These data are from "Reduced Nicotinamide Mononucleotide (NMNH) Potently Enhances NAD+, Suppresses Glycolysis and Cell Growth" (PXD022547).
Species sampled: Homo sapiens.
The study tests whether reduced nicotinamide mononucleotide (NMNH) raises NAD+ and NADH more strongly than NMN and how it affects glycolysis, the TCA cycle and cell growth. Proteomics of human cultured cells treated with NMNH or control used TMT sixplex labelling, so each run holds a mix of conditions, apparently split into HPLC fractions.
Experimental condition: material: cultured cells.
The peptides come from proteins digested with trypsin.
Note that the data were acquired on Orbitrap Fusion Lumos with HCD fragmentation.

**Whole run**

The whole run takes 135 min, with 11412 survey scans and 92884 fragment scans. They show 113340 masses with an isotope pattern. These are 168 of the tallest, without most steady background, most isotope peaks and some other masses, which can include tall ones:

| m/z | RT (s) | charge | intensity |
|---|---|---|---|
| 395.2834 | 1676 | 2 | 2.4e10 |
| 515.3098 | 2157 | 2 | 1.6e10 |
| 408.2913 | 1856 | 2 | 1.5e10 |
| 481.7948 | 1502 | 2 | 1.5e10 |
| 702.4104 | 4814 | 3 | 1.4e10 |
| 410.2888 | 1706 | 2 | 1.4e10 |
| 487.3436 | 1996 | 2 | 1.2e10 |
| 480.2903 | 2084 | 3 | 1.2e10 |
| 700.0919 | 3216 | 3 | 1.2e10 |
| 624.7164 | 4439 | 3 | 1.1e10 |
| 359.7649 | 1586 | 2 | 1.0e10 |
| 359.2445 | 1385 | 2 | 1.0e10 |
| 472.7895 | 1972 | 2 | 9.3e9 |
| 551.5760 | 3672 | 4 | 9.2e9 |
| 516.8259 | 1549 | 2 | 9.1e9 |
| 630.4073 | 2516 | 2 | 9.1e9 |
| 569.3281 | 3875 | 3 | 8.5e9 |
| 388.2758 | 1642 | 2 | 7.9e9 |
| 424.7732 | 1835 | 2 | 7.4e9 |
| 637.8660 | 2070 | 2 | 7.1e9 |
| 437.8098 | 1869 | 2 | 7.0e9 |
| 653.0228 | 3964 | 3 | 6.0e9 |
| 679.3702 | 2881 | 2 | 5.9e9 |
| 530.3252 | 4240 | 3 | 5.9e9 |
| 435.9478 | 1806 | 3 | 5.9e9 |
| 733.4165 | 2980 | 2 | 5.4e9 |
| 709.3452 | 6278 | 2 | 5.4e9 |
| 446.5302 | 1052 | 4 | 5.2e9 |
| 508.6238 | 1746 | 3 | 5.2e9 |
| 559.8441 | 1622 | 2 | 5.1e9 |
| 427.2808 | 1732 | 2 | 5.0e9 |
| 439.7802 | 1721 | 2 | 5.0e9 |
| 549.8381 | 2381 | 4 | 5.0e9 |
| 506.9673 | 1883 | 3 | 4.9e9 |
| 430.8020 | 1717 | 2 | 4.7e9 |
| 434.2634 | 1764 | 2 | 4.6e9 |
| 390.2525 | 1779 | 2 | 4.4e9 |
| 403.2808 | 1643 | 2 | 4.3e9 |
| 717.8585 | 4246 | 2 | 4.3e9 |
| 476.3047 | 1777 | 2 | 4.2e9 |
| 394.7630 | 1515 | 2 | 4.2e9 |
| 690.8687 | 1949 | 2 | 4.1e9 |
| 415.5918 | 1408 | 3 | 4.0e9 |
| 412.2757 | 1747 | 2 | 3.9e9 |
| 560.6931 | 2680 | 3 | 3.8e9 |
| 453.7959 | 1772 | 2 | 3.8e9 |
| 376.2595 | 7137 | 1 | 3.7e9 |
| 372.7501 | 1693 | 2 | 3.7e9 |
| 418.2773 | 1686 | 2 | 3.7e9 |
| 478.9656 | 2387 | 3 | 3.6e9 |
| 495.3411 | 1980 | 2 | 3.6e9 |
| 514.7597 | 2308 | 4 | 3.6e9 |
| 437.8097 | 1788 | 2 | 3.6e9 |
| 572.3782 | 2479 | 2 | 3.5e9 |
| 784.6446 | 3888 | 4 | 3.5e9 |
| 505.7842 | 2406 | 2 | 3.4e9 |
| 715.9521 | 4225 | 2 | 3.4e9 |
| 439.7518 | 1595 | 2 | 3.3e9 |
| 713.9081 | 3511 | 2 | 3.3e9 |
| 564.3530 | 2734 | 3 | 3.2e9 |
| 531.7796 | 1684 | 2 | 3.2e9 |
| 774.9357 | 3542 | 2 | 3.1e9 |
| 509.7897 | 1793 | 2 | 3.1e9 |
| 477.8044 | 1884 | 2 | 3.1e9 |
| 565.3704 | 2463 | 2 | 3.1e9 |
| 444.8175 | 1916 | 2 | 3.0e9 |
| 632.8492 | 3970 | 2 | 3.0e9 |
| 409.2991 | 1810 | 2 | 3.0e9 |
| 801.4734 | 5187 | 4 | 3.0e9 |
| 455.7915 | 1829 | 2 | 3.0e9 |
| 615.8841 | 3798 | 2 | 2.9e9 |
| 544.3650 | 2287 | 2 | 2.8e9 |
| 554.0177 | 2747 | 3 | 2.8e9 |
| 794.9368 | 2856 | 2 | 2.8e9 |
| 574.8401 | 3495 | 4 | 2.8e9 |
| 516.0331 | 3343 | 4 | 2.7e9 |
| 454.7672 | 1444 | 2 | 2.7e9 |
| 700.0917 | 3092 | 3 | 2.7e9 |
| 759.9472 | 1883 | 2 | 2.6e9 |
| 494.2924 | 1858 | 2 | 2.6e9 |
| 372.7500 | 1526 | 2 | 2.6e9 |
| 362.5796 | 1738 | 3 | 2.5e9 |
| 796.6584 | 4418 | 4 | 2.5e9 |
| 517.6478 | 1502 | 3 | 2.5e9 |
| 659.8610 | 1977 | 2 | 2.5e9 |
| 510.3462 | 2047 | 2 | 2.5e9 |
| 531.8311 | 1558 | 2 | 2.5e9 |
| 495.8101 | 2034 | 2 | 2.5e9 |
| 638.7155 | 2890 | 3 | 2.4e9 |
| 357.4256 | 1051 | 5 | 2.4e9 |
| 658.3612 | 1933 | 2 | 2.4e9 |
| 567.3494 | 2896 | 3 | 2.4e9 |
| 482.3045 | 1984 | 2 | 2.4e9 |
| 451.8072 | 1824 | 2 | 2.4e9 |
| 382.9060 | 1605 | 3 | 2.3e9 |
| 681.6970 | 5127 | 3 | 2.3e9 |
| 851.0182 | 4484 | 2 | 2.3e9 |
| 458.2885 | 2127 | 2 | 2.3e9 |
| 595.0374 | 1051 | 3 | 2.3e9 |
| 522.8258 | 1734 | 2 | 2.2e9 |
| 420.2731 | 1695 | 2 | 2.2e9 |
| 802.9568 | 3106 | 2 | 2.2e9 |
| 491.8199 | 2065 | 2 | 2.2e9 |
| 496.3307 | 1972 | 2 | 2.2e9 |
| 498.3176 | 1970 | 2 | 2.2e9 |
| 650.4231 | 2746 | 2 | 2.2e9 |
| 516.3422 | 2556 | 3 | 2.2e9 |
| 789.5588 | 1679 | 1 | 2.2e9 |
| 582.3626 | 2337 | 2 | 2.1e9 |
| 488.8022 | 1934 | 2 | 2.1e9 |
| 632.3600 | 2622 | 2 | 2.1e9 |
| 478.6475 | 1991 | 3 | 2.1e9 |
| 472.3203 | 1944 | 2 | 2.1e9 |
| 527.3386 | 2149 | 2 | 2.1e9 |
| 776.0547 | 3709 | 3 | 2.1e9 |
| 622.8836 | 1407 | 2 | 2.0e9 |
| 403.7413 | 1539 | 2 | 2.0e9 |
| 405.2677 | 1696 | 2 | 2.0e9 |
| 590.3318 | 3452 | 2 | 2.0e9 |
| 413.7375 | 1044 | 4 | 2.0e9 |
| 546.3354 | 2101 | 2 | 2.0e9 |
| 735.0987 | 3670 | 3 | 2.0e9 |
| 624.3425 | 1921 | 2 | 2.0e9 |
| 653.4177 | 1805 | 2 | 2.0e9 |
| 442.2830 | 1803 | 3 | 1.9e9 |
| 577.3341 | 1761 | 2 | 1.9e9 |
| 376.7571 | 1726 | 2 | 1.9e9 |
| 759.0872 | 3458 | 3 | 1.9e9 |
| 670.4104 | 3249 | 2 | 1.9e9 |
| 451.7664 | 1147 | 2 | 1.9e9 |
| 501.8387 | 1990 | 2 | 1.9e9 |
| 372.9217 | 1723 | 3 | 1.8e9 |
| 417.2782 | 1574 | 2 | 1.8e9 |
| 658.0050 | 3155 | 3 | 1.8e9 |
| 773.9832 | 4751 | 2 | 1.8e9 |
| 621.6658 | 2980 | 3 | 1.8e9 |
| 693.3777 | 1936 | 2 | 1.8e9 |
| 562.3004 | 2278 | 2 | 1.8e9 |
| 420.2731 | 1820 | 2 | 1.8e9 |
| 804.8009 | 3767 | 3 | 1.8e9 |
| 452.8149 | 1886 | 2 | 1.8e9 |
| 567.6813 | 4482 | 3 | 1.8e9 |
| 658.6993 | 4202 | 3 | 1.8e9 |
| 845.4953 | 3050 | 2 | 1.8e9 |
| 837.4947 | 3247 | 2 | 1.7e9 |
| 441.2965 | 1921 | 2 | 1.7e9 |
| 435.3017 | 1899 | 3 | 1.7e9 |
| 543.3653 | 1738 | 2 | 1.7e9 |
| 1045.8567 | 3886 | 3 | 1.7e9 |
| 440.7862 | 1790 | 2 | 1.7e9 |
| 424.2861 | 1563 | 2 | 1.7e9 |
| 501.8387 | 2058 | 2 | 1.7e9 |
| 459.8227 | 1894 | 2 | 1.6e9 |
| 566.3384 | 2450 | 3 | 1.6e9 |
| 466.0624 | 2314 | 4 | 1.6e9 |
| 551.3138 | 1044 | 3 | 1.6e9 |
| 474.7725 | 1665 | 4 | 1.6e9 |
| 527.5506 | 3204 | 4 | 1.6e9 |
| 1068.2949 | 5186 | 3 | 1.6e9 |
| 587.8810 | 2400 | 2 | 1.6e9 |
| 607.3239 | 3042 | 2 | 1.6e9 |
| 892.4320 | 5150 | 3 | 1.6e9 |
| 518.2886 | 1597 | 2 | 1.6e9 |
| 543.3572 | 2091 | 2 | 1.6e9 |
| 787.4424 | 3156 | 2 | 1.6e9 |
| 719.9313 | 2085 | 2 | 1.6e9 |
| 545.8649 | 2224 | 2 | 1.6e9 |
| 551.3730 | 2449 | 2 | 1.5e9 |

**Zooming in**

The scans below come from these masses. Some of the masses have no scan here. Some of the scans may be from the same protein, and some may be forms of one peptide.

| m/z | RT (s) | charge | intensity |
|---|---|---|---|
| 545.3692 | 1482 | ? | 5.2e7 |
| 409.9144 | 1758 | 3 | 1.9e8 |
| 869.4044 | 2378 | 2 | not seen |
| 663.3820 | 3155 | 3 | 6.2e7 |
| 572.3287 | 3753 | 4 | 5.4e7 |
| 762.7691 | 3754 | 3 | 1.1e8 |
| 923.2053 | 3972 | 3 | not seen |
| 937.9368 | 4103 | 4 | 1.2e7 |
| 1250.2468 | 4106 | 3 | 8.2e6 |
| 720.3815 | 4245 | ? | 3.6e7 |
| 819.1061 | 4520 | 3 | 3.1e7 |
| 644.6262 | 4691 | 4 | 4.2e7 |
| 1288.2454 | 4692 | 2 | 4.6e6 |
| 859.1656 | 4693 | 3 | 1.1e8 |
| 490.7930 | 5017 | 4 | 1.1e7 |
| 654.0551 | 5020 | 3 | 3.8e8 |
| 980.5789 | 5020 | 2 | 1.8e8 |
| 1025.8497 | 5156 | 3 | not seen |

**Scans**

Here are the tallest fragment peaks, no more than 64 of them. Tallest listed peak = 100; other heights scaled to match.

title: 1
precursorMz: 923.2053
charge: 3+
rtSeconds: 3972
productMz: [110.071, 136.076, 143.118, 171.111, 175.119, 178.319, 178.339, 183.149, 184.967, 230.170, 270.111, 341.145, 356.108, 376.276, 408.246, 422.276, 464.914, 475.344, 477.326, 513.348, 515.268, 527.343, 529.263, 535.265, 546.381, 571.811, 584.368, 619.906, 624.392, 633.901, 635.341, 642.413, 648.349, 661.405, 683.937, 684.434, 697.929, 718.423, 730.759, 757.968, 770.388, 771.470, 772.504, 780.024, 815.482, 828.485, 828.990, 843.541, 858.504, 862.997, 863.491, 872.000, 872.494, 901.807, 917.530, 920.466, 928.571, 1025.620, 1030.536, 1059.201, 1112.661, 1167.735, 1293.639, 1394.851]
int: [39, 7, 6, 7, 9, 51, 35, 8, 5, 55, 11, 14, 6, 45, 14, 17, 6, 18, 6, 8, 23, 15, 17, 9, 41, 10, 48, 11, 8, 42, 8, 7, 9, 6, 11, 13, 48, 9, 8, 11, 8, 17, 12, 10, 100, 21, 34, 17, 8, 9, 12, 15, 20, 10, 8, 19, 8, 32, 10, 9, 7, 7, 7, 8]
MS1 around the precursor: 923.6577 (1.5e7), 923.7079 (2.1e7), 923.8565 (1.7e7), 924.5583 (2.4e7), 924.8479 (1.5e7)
Peak identities:
376.276  y(1)
475.344  y(2)
546.381  y(3)
661.405  y(4)
718.423  y(5)
815.482  y(6)
408.246  y(6)(2+)
928.571  y(7)
1025.620  y(8)
1112.661  y(9)
772.504  b(4)
843.541  b(5)
422.276  b(5)(2+)
527.343  b(7)(2+)
1167.735  b(8)
584.368  b(8)(2+)
633.901  b(9)(2+)
1394.851  b(10)
697.929  b(10)(2+)
771.470  b(11)(2+)
828.485  b(12)(2+)
872.000  b(13)(2+)
862.997  b(13)-H2O(2+)
863.491  b(13)-NH3(2+)
917.530  precursor-NH3(3+)
143.118  internal AV-CO
171.111  internal AV
270.111  internal PGD
341.145  internal PGDA
230.170  intact tag
828.990  b(12)(2+)+i
Peptide call: [TMT6plex]-GAGK[TMT6plex]APLNVQFNSPLPGDAVK[TMT6plex]
Confidence: 99%
Could also be: -
From: Filamin-B (FLNB, O75369)

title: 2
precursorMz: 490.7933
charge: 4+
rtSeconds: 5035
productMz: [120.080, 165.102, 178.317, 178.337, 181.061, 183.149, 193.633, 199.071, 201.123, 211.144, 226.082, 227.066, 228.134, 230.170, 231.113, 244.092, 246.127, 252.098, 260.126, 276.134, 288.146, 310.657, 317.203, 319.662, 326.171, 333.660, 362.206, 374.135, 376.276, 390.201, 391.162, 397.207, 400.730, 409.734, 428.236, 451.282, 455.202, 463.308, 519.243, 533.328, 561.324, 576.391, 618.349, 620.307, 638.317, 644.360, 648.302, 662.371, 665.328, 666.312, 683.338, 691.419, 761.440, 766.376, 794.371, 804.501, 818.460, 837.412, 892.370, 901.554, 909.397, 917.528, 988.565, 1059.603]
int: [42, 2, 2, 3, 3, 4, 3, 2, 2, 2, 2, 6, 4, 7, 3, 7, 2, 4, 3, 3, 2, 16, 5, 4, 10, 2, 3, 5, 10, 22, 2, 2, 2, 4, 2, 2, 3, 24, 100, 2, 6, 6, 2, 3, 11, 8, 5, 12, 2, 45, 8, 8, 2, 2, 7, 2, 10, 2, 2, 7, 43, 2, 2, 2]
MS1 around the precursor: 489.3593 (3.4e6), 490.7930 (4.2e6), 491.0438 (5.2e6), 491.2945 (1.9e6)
Peak identities:
376.276  y(1)
463.308  y(2)
576.391  y(3)
691.419  y(4)
804.501  y(5)
901.554  y(6)
451.282  y(6)(2+)
317.203  b(1)
561.324  b(3)
662.371  b(4)
761.440  b(5)
818.460  b(6)
917.528  b(7)
988.565  b(8)
1059.603  b(9)
644.360  b(4)-H2O
533.328  a(3)
228.134  internal GVA
326.171  internal PLD
397.207  internal APLD
120.080  immonium F
230.170  intact tag
Peptide call: [TMT6plex]-SPFTVGVAAPLDLSK[TMT6plex]
Confidence: 99%
Could also be: -
From: Filamin-B (FLNB, O75369)

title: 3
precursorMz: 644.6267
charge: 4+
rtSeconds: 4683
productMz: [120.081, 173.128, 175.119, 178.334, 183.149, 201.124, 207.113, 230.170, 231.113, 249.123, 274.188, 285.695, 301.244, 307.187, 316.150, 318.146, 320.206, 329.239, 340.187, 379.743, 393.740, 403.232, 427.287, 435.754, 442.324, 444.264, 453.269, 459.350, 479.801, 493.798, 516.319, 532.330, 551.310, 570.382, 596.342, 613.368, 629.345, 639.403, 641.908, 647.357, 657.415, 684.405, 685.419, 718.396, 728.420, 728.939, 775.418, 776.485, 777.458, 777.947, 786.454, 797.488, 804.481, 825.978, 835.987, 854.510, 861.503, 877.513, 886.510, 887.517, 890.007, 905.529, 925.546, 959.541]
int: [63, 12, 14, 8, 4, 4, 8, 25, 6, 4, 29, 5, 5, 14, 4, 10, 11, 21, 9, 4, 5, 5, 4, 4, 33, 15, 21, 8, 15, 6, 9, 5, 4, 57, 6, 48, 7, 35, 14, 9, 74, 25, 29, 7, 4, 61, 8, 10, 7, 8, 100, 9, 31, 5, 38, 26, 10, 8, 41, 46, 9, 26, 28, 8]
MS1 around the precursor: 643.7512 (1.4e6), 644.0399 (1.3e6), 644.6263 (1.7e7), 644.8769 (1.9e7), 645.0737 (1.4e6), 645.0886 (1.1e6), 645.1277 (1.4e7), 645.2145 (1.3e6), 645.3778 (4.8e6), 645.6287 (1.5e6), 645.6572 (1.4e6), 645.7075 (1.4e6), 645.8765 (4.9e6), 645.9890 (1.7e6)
Peak identities:
175.119  y(1)
274.188  y(2)
403.232  y(3)
516.319  y(4)
613.368  y(5)
307.187  y(5)(2+)
684.405  y(6)
797.488  y(7)
854.510  y(8)
925.546  y(9)
641.908  y(10)(2+)
685.419  y(11)(2+)
728.939  y(12)(2+)
786.454  y(13)(2+)
835.987  y(14)(2+)
886.510  y(15)(2+)
329.239  b(1)
442.324  b(2)
570.382  b(3)
657.415  b(4)
804.481  b(5)
905.529  b(6)
825.978  b(11)(2+)
861.503  b(12)(2+)
890.007  b(13)(2+)
596.342  y(5)-NH3
877.513  y(15)-H2O(2+)
639.403  b(4)-H2O
887.517  b(6)-H2O
301.244  a(1)
776.485  a(5)
173.128  internal TV-CO
201.124  internal TV
231.113  internal FT-H2O
249.123  internal FT
316.150  internal TVD
340.187  internal PLE
532.330  internal SSK[TMT6plex]
647.357  internal DSSK[TMT6plex]
120.081  immonium F
230.170  intact tag
Peptide call: [TMT6plex]-VLQSFTVDSSK[TMT6plex]AGLAPLEVR
Confidence: 99%
Could also be: -
From: Filamin-B (FLNB, O75369)

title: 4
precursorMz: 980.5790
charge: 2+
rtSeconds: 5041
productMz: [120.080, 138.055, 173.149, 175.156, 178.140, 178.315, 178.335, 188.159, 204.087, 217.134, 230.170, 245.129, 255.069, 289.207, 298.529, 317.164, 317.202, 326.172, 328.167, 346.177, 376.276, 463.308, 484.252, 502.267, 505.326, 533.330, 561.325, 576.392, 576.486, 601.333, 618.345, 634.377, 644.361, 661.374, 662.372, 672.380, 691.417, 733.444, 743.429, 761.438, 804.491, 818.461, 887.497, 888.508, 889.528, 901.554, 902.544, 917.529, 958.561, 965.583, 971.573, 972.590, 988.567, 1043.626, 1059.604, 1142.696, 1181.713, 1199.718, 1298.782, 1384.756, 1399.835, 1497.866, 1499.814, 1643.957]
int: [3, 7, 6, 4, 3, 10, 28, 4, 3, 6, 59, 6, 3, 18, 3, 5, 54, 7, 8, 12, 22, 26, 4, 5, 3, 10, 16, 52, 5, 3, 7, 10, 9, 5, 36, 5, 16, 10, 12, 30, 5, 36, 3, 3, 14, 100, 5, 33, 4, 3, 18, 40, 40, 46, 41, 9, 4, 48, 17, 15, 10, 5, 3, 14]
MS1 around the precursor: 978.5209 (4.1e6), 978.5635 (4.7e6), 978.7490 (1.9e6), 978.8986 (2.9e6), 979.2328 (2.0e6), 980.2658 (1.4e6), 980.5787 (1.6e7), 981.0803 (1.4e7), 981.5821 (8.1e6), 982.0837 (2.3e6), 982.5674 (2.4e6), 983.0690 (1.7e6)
Same neutral mass as scan 2, in a different charge state and at about the same time. Shared peaks include scan 2's b(7), b(8), b(9), y(1), y(2), y(3), y(4) and y(6).
Peak identities:
376.276  y(1)
463.308  y(2)
576.392  y(3)
691.417  y(4)
901.554  y(6)
972.590  y(7)
1043.626  y(8)
1142.696  y(9)
1199.718  y(10)
1298.782  y(11)
1399.835  y(12)
1643.957  y(14)
317.202  b(1)
561.325  b(3)
662.372  b(4)
761.438  b(5)
818.461  b(6)
917.529  b(7)
988.567  b(8)
1059.604  b(9)
1384.756  b(12)
1181.713  y(10)-H2O
644.361  b(4)-H2O
743.429  b(5)-H2O
289.207  a(1)
533.330  a(3)
634.377  a(4)
733.444  a(5)
889.528  a(7)
971.573  precursor-H2O(2+)
217.134  internal PF-CO
245.129  internal PF
326.172  internal PLD
328.167  internal PFT-H2O
346.177  internal PFT
502.267  internal PFTVG
601.333  internal PFTVGV
120.080  immonium F
230.170  intact tag
Peptide call: [TMT6plex]-SPFTVGVAAPLDLSK[TMT6plex]
Confidence: 99%
Could also be: -
From: Filamin-B (FLNB, O75369)

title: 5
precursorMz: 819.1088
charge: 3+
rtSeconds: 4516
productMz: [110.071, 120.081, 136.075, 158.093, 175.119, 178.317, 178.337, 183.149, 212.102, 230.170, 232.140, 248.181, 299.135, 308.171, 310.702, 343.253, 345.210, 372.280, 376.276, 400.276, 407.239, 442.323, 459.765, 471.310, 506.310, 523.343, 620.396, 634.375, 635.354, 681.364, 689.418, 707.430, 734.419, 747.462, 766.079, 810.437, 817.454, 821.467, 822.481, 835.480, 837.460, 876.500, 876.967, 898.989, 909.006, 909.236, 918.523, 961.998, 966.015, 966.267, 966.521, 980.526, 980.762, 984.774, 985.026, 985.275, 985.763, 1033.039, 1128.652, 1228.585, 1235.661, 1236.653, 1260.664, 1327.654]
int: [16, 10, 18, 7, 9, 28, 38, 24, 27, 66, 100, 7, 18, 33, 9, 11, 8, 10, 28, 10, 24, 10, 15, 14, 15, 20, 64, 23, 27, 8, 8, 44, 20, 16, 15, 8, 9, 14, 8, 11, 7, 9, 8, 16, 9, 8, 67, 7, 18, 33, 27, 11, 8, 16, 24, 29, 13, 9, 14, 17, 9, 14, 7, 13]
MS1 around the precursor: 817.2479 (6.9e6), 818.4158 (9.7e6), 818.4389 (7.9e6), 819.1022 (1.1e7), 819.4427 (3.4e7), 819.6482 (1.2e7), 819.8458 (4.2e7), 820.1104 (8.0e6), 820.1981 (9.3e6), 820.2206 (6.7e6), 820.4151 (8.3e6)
Peak identities:
376.276  y(1)
523.343  y(2)
620.396  y(3)
310.702  y(3)(2+)
707.430  y(4)
821.467  y(5)
918.523  y(6)
459.765  y(6)(2+)
1128.652  y(8)
308.171  b(3)
407.239  b(4)
506.310  b(5)
635.354  b(6)
734.419  b(7)
1228.585  b(11)
1327.654  b(12)
689.418  y(4)-H2O
345.210  y(4)-H2O(2+)
817.454  b(8)-H2O
980.526  b(9)-H2O
212.102  internal PN
299.135  internal PNS
110.071  immonium H
120.081  immonium F
136.075  immonium Y
230.170  intact tag
Peptide call: GLHVVEVTYDDVPIPNSPFK[TMT6plex]
Confidence: 99%
Could also be: -
From: Filamin-B (FLNB, O75369)

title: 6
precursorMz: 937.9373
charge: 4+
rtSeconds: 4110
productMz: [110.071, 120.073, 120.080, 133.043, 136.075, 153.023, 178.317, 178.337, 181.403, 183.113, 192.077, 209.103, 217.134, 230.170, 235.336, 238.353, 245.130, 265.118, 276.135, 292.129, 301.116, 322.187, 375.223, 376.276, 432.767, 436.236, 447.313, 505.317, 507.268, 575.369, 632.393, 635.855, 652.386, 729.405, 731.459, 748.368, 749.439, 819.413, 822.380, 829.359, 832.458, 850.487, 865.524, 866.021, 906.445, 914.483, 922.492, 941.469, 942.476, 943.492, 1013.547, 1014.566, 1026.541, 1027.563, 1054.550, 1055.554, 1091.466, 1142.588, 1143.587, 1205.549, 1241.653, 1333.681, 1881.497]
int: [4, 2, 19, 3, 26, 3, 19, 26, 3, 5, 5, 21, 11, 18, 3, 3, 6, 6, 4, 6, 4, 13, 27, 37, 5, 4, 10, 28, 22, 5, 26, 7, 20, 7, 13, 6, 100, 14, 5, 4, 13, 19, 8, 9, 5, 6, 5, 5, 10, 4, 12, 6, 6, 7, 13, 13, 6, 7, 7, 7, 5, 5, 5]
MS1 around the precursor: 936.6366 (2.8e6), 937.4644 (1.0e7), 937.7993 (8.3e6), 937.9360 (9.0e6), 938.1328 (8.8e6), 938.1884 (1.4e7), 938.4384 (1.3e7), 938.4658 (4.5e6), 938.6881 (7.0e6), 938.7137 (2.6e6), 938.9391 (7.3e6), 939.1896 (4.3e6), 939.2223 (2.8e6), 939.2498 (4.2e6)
Peak identities:
376.276  y(1)
505.317  y(2)
652.386  y(3)
749.439  y(4)
375.223  y(4)(2+)
850.487  y(5)
1013.547  y(6)
1142.588  y(7)
1241.653  y(8)
209.103  b(2)
322.187  b(3)
507.268  b(5)
748.368  b(8)
819.413  b(9)
906.445  b(10)
822.380  b(16)(2+)
245.130  b(5)-H2O(2+)
265.118  internal TY
292.129  internal YQ
301.116  internal DNA
110.071  immonium H
120.080  immonium F
133.043  immonium C(cam)
136.075  immonium Y
230.170  intact tag
1143.587  y(7)+i
Peptide call: AHIANPSGASTEC[Carbamidomethyl]FVTDNADGTYQVEYTPFEK[TMT6plex]
Confidence: 90%
Could also be: -
From: Filamin-B (FLNB, O75369)

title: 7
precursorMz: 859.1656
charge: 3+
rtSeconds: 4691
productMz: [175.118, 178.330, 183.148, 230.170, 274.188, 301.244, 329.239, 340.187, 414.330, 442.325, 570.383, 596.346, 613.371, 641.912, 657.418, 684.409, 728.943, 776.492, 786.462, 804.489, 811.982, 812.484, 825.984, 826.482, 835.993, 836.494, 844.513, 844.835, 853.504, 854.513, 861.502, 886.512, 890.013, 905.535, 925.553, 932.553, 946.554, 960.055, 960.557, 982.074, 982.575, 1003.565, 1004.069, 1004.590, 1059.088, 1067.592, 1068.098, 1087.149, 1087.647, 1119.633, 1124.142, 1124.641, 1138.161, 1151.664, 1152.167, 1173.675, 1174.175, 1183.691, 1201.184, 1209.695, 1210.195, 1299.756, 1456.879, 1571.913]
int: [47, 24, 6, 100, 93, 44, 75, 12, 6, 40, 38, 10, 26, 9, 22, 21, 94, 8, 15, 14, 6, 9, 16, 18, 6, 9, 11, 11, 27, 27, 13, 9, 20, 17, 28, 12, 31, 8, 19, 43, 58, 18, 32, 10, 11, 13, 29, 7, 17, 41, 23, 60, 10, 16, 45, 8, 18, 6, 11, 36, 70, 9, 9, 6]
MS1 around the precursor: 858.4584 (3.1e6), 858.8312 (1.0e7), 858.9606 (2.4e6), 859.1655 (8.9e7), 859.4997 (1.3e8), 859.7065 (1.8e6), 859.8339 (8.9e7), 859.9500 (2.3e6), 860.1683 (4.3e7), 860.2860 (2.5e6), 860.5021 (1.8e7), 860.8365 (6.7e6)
Same neutral mass as scan 3, in a different charge state and at about the same time. The peaks in common include scan 3's y(6), y(8), y(9), y(10)(2+), y(12)(2+), y(13)(2+), y(14)(2+) and y(15)(2+).
Peak identities:
175.118  y(1)
274.188  y(2)
613.371  y(5)
684.409  y(6)
854.513  y(8)
925.553  y(9)
641.912  y(10)(2+)
1456.879  y(12)
728.943  y(12)(2+)
1571.913  y(13)
786.462  y(13)(2+)
835.993  y(14)(2+)
886.512  y(15)(2+)
960.055  y(16)(2+)
1003.565  y(17)(2+)
1067.592  y(18)(2+)
1124.142  y(19)(2+)
329.239  b(1)
442.325  b(2)
570.383  b(3)
657.418  b(4)
804.489  b(5)
905.535  b(6)
1119.633  b(8)
825.984  b(11)(2+)
861.502  b(12)(2+)
890.013  b(13)(2+)
946.554  b(14)(2+)
982.074  b(15)(2+)
1087.149  b(17)(2+)
1151.664  b(18)(2+)
1201.184  b(19)(2+)
596.346  y(5)-NH3
1059.088  y(18)-NH3(2+)
301.244  a(1)
414.330  a(2)
776.492  a(5)
853.504  precursor-NH3(3+)
340.187  internal PLE
230.170  intact tag
826.482  b(11)(2+)+i
836.494  y(14)(2+)+i
982.575  b(15)(2+)+i
1004.069  y(17)(2+)+i
1068.098  y(18)(2+)+i
1087.647  b(17)(2+)+i
1124.641  y(19)(2+)+i
Peptide call: [TMT6plex]-VLQSFTVDSSK[TMT6plex]AGLAPLEVR
Confidence: 99%
Could also be: -
From: Filamin-B (FLNB, O75369)

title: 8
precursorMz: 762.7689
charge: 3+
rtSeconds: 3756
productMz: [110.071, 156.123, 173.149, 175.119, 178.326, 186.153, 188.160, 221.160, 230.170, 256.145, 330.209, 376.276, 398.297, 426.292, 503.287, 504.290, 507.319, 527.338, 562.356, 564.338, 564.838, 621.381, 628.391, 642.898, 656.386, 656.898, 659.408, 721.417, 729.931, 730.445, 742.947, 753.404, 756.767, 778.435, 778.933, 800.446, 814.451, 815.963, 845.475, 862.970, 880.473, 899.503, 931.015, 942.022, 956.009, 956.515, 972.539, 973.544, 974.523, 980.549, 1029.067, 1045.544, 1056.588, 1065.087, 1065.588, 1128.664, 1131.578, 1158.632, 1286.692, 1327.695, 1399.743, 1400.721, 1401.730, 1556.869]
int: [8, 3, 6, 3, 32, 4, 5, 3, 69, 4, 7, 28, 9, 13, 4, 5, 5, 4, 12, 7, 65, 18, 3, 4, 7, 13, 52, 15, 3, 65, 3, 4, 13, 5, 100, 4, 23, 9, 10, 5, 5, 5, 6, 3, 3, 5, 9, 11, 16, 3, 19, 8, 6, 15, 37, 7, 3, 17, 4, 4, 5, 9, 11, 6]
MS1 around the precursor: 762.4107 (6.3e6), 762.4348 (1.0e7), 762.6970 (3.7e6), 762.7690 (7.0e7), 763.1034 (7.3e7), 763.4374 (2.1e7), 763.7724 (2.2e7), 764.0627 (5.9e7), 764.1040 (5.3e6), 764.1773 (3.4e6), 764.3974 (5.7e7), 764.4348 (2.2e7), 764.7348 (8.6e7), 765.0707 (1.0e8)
Peak identities:
376.276  y(1)
562.356  y(2)
659.408  y(3)
330.209  y(3)(2+)
730.445  y(4)
845.475  y(5)
974.523  y(6)
1045.544  y(7)
1158.632  y(8)
815.963  y(10)(2+)
880.473  y(11)(2+)
931.015  y(12)(2+)
980.549  y(13)(2+)
426.292  b(2)
527.338  b(3)
656.386  b(4)
507.319  b(5)(2+)
1128.664  b(6)
564.838  b(6)(2+)
621.381  b(7)(2+)
656.898  b(8)(2+)
721.417  b(9)(2+)
1556.869  b(10)
778.933  b(10)(2+)
814.451  b(11)(2+)
862.970  b(12)(2+)
956.009  b(13)(2+)
956.515  y(6)-H2O
398.297  a(2)
628.391  a(4)
756.767  precursor-H2O(3+)
230.170  intact tag
Peptide call: [TMT6plex]-PVTEK[TMT6plex]DLAEDAPWK[TMT6plex]
Confidence: 99%
Could also be: -
From: Filamin-B (FLNB, O75369)

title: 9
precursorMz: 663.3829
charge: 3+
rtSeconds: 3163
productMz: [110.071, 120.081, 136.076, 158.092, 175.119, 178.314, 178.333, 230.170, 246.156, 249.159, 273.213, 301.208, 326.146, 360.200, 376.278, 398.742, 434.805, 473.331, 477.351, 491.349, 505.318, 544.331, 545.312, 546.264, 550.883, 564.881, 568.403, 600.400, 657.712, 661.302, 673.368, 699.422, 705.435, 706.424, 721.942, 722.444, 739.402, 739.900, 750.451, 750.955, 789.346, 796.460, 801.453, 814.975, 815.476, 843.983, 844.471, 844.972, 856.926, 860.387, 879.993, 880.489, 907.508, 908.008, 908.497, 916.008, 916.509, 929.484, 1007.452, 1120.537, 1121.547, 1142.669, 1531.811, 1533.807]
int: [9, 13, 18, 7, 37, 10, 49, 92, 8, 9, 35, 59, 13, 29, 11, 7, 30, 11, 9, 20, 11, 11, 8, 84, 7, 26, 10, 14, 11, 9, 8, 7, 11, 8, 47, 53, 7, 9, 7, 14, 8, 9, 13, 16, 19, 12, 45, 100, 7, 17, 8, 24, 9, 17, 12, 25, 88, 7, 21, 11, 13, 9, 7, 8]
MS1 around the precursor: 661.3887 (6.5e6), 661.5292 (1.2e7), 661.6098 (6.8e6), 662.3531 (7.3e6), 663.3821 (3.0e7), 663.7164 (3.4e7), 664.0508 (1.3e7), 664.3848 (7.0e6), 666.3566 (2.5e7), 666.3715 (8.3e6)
Peak identities:
175.119  y(1)
360.200  y(3)
546.264  y(5)
789.346  y(7)
860.387  y(8)
1007.452  y(9)
1120.537  y(10)
739.402  y(11)(2+)
844.471  y(13)(2+)
301.208  b(1)
434.805  b(4)(2+)
491.349  b(5)(2+)
564.881  b(6)(2+)
600.400  b(7)(2+)
721.942  b(9)(2+)
750.451  b(10)(2+)
814.975  b(11)(2+)
907.508  b(13)(2+)
158.092  y(1)-NH3
273.213  a(1)
657.712  precursor-NH3(3+)
568.403  internal PLK[TMT6plex]
120.081  immonium F
230.170  intact tag
722.444  b(9)(2+)+i
739.900  y(11)(2+)+i
815.476  b(11)(2+)+i
908.008  b(13)(2+)+i
1121.547  y(10)+i
Peptide call: [TMT6plex]-APLK[TMT6plex]IFAQDGEGQR
Confidence: 99%
Could also be: -
From: Filamin-B (FLNB, O75369)

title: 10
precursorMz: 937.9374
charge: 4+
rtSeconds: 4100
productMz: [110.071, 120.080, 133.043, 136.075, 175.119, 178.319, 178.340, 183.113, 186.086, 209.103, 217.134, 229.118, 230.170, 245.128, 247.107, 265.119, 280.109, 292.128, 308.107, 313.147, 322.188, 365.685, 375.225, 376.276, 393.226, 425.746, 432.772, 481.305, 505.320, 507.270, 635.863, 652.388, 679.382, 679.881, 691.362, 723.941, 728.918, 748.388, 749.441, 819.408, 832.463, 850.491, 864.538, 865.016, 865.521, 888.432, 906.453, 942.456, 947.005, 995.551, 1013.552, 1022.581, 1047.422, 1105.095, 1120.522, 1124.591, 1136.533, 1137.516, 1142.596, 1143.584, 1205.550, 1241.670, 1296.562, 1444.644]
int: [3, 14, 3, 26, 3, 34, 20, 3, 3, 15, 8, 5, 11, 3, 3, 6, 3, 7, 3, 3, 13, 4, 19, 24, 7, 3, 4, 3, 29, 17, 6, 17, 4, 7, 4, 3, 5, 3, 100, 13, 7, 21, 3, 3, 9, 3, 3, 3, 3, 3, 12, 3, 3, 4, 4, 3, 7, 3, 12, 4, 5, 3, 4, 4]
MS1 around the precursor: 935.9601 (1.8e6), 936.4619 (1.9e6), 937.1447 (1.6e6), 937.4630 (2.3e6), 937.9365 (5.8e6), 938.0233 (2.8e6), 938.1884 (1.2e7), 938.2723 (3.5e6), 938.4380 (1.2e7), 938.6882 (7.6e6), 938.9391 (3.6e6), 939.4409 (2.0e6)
Same precursor as scan 6 and at about the same time. Recurring here: that scan's y(2), y(3), y(4), y(4)(2+), y(5), y(6), y(7) and y(8).
Peak identities:
376.276  y(1)
505.320  y(2)
652.388  y(3)
749.441  y(4)
375.225  y(4)(2+)
850.491  y(5)
425.746  y(5)(2+)
1013.552  y(6)
1142.596  y(7)
1241.670  y(8)
209.103  b(2)
322.188  b(3)
393.226  b(4)
507.270  b(5)
691.362  b(7)
819.408  b(9)
906.453  b(10)
1136.533  b(12)
1296.562  b(13)
995.551  y(6)-H2O
1124.591  y(7)-H2O
365.685  b(8)-H2O(2+)
888.432  b(10)-H2O
186.086  internal AN
217.134  internal PF-CO
229.118  internal VE
245.128  internal PF
247.107  internal TY-H2O
265.119  internal TY
292.128  internal YQ
308.107  internal C[Carbamidomethyl]F
110.071  immonium H
120.080  immonium F
133.043  immonium C(cam)
136.075  immonium Y
230.170  intact tag
Peptide call: AHIANPSGASTEC[Carbamidomethyl]FVTDNADGTYQVEYTPFEK[TMT6plex]
Confidence: 99%
Could also be: -
From: Filamin-B (FLNB, O75369)

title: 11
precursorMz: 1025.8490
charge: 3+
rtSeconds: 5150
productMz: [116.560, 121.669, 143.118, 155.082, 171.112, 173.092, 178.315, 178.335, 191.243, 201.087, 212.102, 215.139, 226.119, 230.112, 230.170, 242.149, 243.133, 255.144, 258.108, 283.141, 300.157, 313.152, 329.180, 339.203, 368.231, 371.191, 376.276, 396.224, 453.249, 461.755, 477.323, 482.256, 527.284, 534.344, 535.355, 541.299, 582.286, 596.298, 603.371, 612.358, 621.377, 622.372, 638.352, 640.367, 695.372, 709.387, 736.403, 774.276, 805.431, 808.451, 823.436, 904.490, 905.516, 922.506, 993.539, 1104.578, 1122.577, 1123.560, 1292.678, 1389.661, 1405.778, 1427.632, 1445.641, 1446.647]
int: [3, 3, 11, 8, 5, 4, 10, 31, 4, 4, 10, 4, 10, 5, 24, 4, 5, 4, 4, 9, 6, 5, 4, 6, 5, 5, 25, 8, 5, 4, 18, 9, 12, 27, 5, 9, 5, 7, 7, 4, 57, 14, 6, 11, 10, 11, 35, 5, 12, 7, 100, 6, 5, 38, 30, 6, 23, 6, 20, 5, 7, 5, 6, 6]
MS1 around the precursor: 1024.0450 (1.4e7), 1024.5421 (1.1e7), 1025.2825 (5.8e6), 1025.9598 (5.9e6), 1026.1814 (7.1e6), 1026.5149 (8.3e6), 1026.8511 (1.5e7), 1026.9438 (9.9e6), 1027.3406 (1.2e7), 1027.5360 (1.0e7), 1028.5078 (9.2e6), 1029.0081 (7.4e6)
Peak identities:
376.276  y(1)
477.323  y(2)
534.344  y(3)
621.377  y(4)
736.403  y(5)
823.436  y(6)
922.506  y(7)
461.755  y(7)(2+)
993.539  y(8)
1122.577  y(9)
1292.678  y(11)
1405.778  y(12)
527.284  b(6)
640.367  b(7)
1445.641  b(15)
603.371  y(4)-H2O
805.431  y(6)-H2O
904.490  y(7)-H2O
453.249  y(7)-NH3(2+)
1104.578  y(9)-H2O
709.387  b(8)-H2O
808.451  b(9)-H2O
1427.632  b(15)-H2O
143.118  internal GL-CO
155.082  internal GP
171.112  internal GL
173.092  internal EA-CO
201.087  internal EA
212.102  internal GPG
215.139  internal LE-CO
226.119  internal AGP
242.149  internal AGL
243.133  internal LE
258.108  internal GEA
283.141  internal AGPG
300.157  internal GLE
339.203  internal PGAL
371.191  internal EAGL
396.224  internal PGALG
230.170  intact tag
1446.647  b(15)+i
Peptide call: VGEAGLLSVDC[Carbamidomethyl]SEAGPGALGLEAVSDSGTK[TMT6plex]
Confidence: 90%
Could also be: -
From: Filamin-B (FLNB, O75369)

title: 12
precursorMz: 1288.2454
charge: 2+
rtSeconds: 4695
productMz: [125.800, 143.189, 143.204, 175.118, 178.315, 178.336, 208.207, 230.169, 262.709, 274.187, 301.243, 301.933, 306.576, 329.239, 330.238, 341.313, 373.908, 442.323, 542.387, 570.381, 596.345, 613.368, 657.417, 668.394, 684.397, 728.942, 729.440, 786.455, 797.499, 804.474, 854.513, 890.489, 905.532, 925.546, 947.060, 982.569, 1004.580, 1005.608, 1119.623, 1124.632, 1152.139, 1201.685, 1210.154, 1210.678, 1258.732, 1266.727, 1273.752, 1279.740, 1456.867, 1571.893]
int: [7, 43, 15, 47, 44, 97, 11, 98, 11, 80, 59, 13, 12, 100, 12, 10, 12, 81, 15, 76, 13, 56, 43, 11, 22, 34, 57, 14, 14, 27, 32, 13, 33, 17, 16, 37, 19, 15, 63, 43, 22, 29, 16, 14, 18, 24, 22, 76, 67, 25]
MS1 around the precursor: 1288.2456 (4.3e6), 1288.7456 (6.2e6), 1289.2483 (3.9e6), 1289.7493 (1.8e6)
Same neutral mass as scan 7, in a different charge state and at about the same time. Shared peaks include scan 7's y(5), y(6), y(8), y(9), y(12), y(12)(2+), y(13) and y(13)(2+).
Peak identities:
175.118  y(1)
274.187  y(2)
613.368  y(5)
684.397  y(6)
797.499  y(7)
854.513  y(8)
925.546  y(9)
1456.867  y(12)
728.942  y(12)(2+)
1571.893  y(13)
786.455  y(13)(2+)
329.239  b(1)
442.323  b(2)
570.381  b(3)
657.417  b(4)
804.474  b(5)
905.532  b(6)
1004.580  b(7)
1119.623  b(8)
596.345  y(5)-NH3
301.243  a(1)
542.387  a(3)
1279.740  precursor-NH3(2+)
230.169  intact tag
729.440  y(12)(2+)+i
Peptide call: [TMT6plex]-VLQSFTVDSSK[TMT6plex]AGLAPLEVR
Confidence: 99%
Could also be: -
From: Filamin-B (FLNB, O75369)

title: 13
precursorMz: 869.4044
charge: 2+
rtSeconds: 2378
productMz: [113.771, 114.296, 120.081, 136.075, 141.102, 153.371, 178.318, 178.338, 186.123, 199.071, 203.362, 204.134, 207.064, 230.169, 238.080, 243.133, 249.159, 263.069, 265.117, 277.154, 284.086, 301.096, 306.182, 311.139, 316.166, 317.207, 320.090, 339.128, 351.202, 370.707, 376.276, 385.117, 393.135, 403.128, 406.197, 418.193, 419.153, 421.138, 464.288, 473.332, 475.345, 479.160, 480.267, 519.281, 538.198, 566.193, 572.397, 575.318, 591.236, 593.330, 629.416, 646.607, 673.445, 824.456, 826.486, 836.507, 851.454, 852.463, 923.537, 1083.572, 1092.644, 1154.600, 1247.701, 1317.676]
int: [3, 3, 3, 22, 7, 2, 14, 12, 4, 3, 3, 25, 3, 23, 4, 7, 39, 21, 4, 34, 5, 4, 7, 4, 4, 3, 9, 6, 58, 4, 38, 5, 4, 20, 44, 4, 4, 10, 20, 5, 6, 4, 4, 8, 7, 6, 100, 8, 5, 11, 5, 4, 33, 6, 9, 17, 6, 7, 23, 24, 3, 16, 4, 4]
Peak identities:
376.276  y(1)
475.345  y(2)
572.397  y(3)
673.445  y(4)
836.507  y(5)
923.537  y(6)
1083.572  y(7)
1154.600  y(8)
1317.676  y(9)
263.069  b(2)
320.090  b(3)
421.138  b(4)
199.071  b(2)-CH4SO
403.128  b(4)-H2O
566.193  b(5)-H2O
265.117  internal TY
136.075  immonium Y
230.169  intact tag
Peptide call: M[Oxidation]DGTYAC[Carbamidomethyl]SYTPVK[TMT6plex]
Confidence: 99%
Could also be: -
From: Filamin-B (FLNB, O75369)

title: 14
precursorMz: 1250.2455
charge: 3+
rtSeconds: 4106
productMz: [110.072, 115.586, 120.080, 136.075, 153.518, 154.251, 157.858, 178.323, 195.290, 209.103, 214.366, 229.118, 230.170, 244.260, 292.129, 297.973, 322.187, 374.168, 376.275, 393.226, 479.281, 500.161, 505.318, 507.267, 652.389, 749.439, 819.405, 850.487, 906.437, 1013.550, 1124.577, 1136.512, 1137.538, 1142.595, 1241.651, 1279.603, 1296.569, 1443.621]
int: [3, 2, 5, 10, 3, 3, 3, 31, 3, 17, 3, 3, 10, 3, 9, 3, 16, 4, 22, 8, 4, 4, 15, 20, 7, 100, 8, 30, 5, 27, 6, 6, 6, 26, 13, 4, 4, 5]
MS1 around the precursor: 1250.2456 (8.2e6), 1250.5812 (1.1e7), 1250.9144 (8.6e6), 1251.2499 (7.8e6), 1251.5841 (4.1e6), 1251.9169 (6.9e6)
The same neutral mass as scan 6, at another charge and at about the same time. Recurring here: that scan's y(1), y(2), y(3), y(4), y(5), y(6), y(7) and y(8).
Peak identities:
376.275  y(1)
505.318  y(2)
652.389  y(3)
749.439  y(4)
850.487  y(5)
1013.550  y(6)
1142.595  y(7)
1241.651  y(8)
209.103  b(2)
322.187  b(3)
393.226  b(4)
507.267  b(5)
819.405  b(9)
906.437  b(10)
1136.512  b(12)
1296.569  b(13)
1443.621  b(14)
1124.577  y(7)-H2O
229.118  internal VE
292.129  internal YQ
374.168  internal PFE
110.072  immonium H
120.080  immonium F
136.075  immonium Y
230.170  intact tag
Peptide call: AHIANPSGASTEC[Carbamidomethyl]FVTDNADGTYQVEYTPFEK[TMT6plex]
Confidence: 99%
Could also be: -
From: Filamin-B (FLNB, O75369)

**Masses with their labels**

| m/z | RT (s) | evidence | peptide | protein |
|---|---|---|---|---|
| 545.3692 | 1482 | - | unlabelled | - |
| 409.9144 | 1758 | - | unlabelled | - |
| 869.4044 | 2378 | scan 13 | M[Oxidation]DGTYAC[Carbamidomethyl]SYTPVK[TMT6plex] | FLNB |
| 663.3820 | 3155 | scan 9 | [TMT6plex]-APLK[TMT6plex]IFAQDGEGQR | FLNB |
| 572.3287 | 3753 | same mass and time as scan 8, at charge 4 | [TMT6plex]-PVTEK[TMT6plex]DLAEDAPWK[TMT6plex] | FLNB |
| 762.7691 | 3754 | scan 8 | [TMT6plex]-PVTEK[TMT6plex]DLAEDAPWK[TMT6plex] | FLNB |
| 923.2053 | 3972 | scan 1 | [TMT6plex]-GAGK[TMT6plex]APLNVQFNSPLPGDAVK[TMT6plex] | FLNB |
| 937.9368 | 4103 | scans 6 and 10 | AHIANPSGASTEC[Carbamidomethyl]FVTDNADGTYQVEYTPFEK[TMT6plex] | FLNB |
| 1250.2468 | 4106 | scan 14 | AHIANPSGASTEC[Carbamidomethyl]FVTDNADGTYQVEYTPFEK[TMT6plex] | FLNB |
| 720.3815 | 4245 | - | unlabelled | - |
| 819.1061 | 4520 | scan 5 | GLHVVEVTYDDVPIPNSPFK[TMT6plex] | FLNB |
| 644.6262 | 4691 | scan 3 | [TMT6plex]-VLQSFTVDSSK[TMT6plex]AGLAPLEVR | FLNB |
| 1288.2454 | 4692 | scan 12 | [TMT6plex]-VLQSFTVDSSK[TMT6plex]AGLAPLEVR | FLNB |
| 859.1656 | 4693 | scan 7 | [TMT6plex]-VLQSFTVDSSK[TMT6plex]AGLAPLEVR | FLNB |
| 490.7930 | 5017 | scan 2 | [TMT6plex]-SPFTVGVAAPLDLSK[TMT6plex] | FLNB |
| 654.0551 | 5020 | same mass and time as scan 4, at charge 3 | [TMT6plex]-SPFTVGVAAPLDLSK[TMT6plex] | FLNB |
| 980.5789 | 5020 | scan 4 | [TMT6plex]-SPFTVGVAAPLDLSK[TMT6plex] | FLNB |
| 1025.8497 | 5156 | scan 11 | VGEAGLLSVDC[Carbamidomethyl]SEAGPGALGLEAVSDSGTK[TMT6plex] | FLNB |

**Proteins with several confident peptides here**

- Scans 1, 2, 3, 4, 5, 6, 7, 8, 9, 10, 11, 12, 13 and 14: 9 peptides of Filamin-B (FLNB, O75369). These scans cover residues 2-15, 678-691, 700-712, 874-894, 932-946, 1148-1177, 1268-1319 and 1439-1458 of its 2602 residues.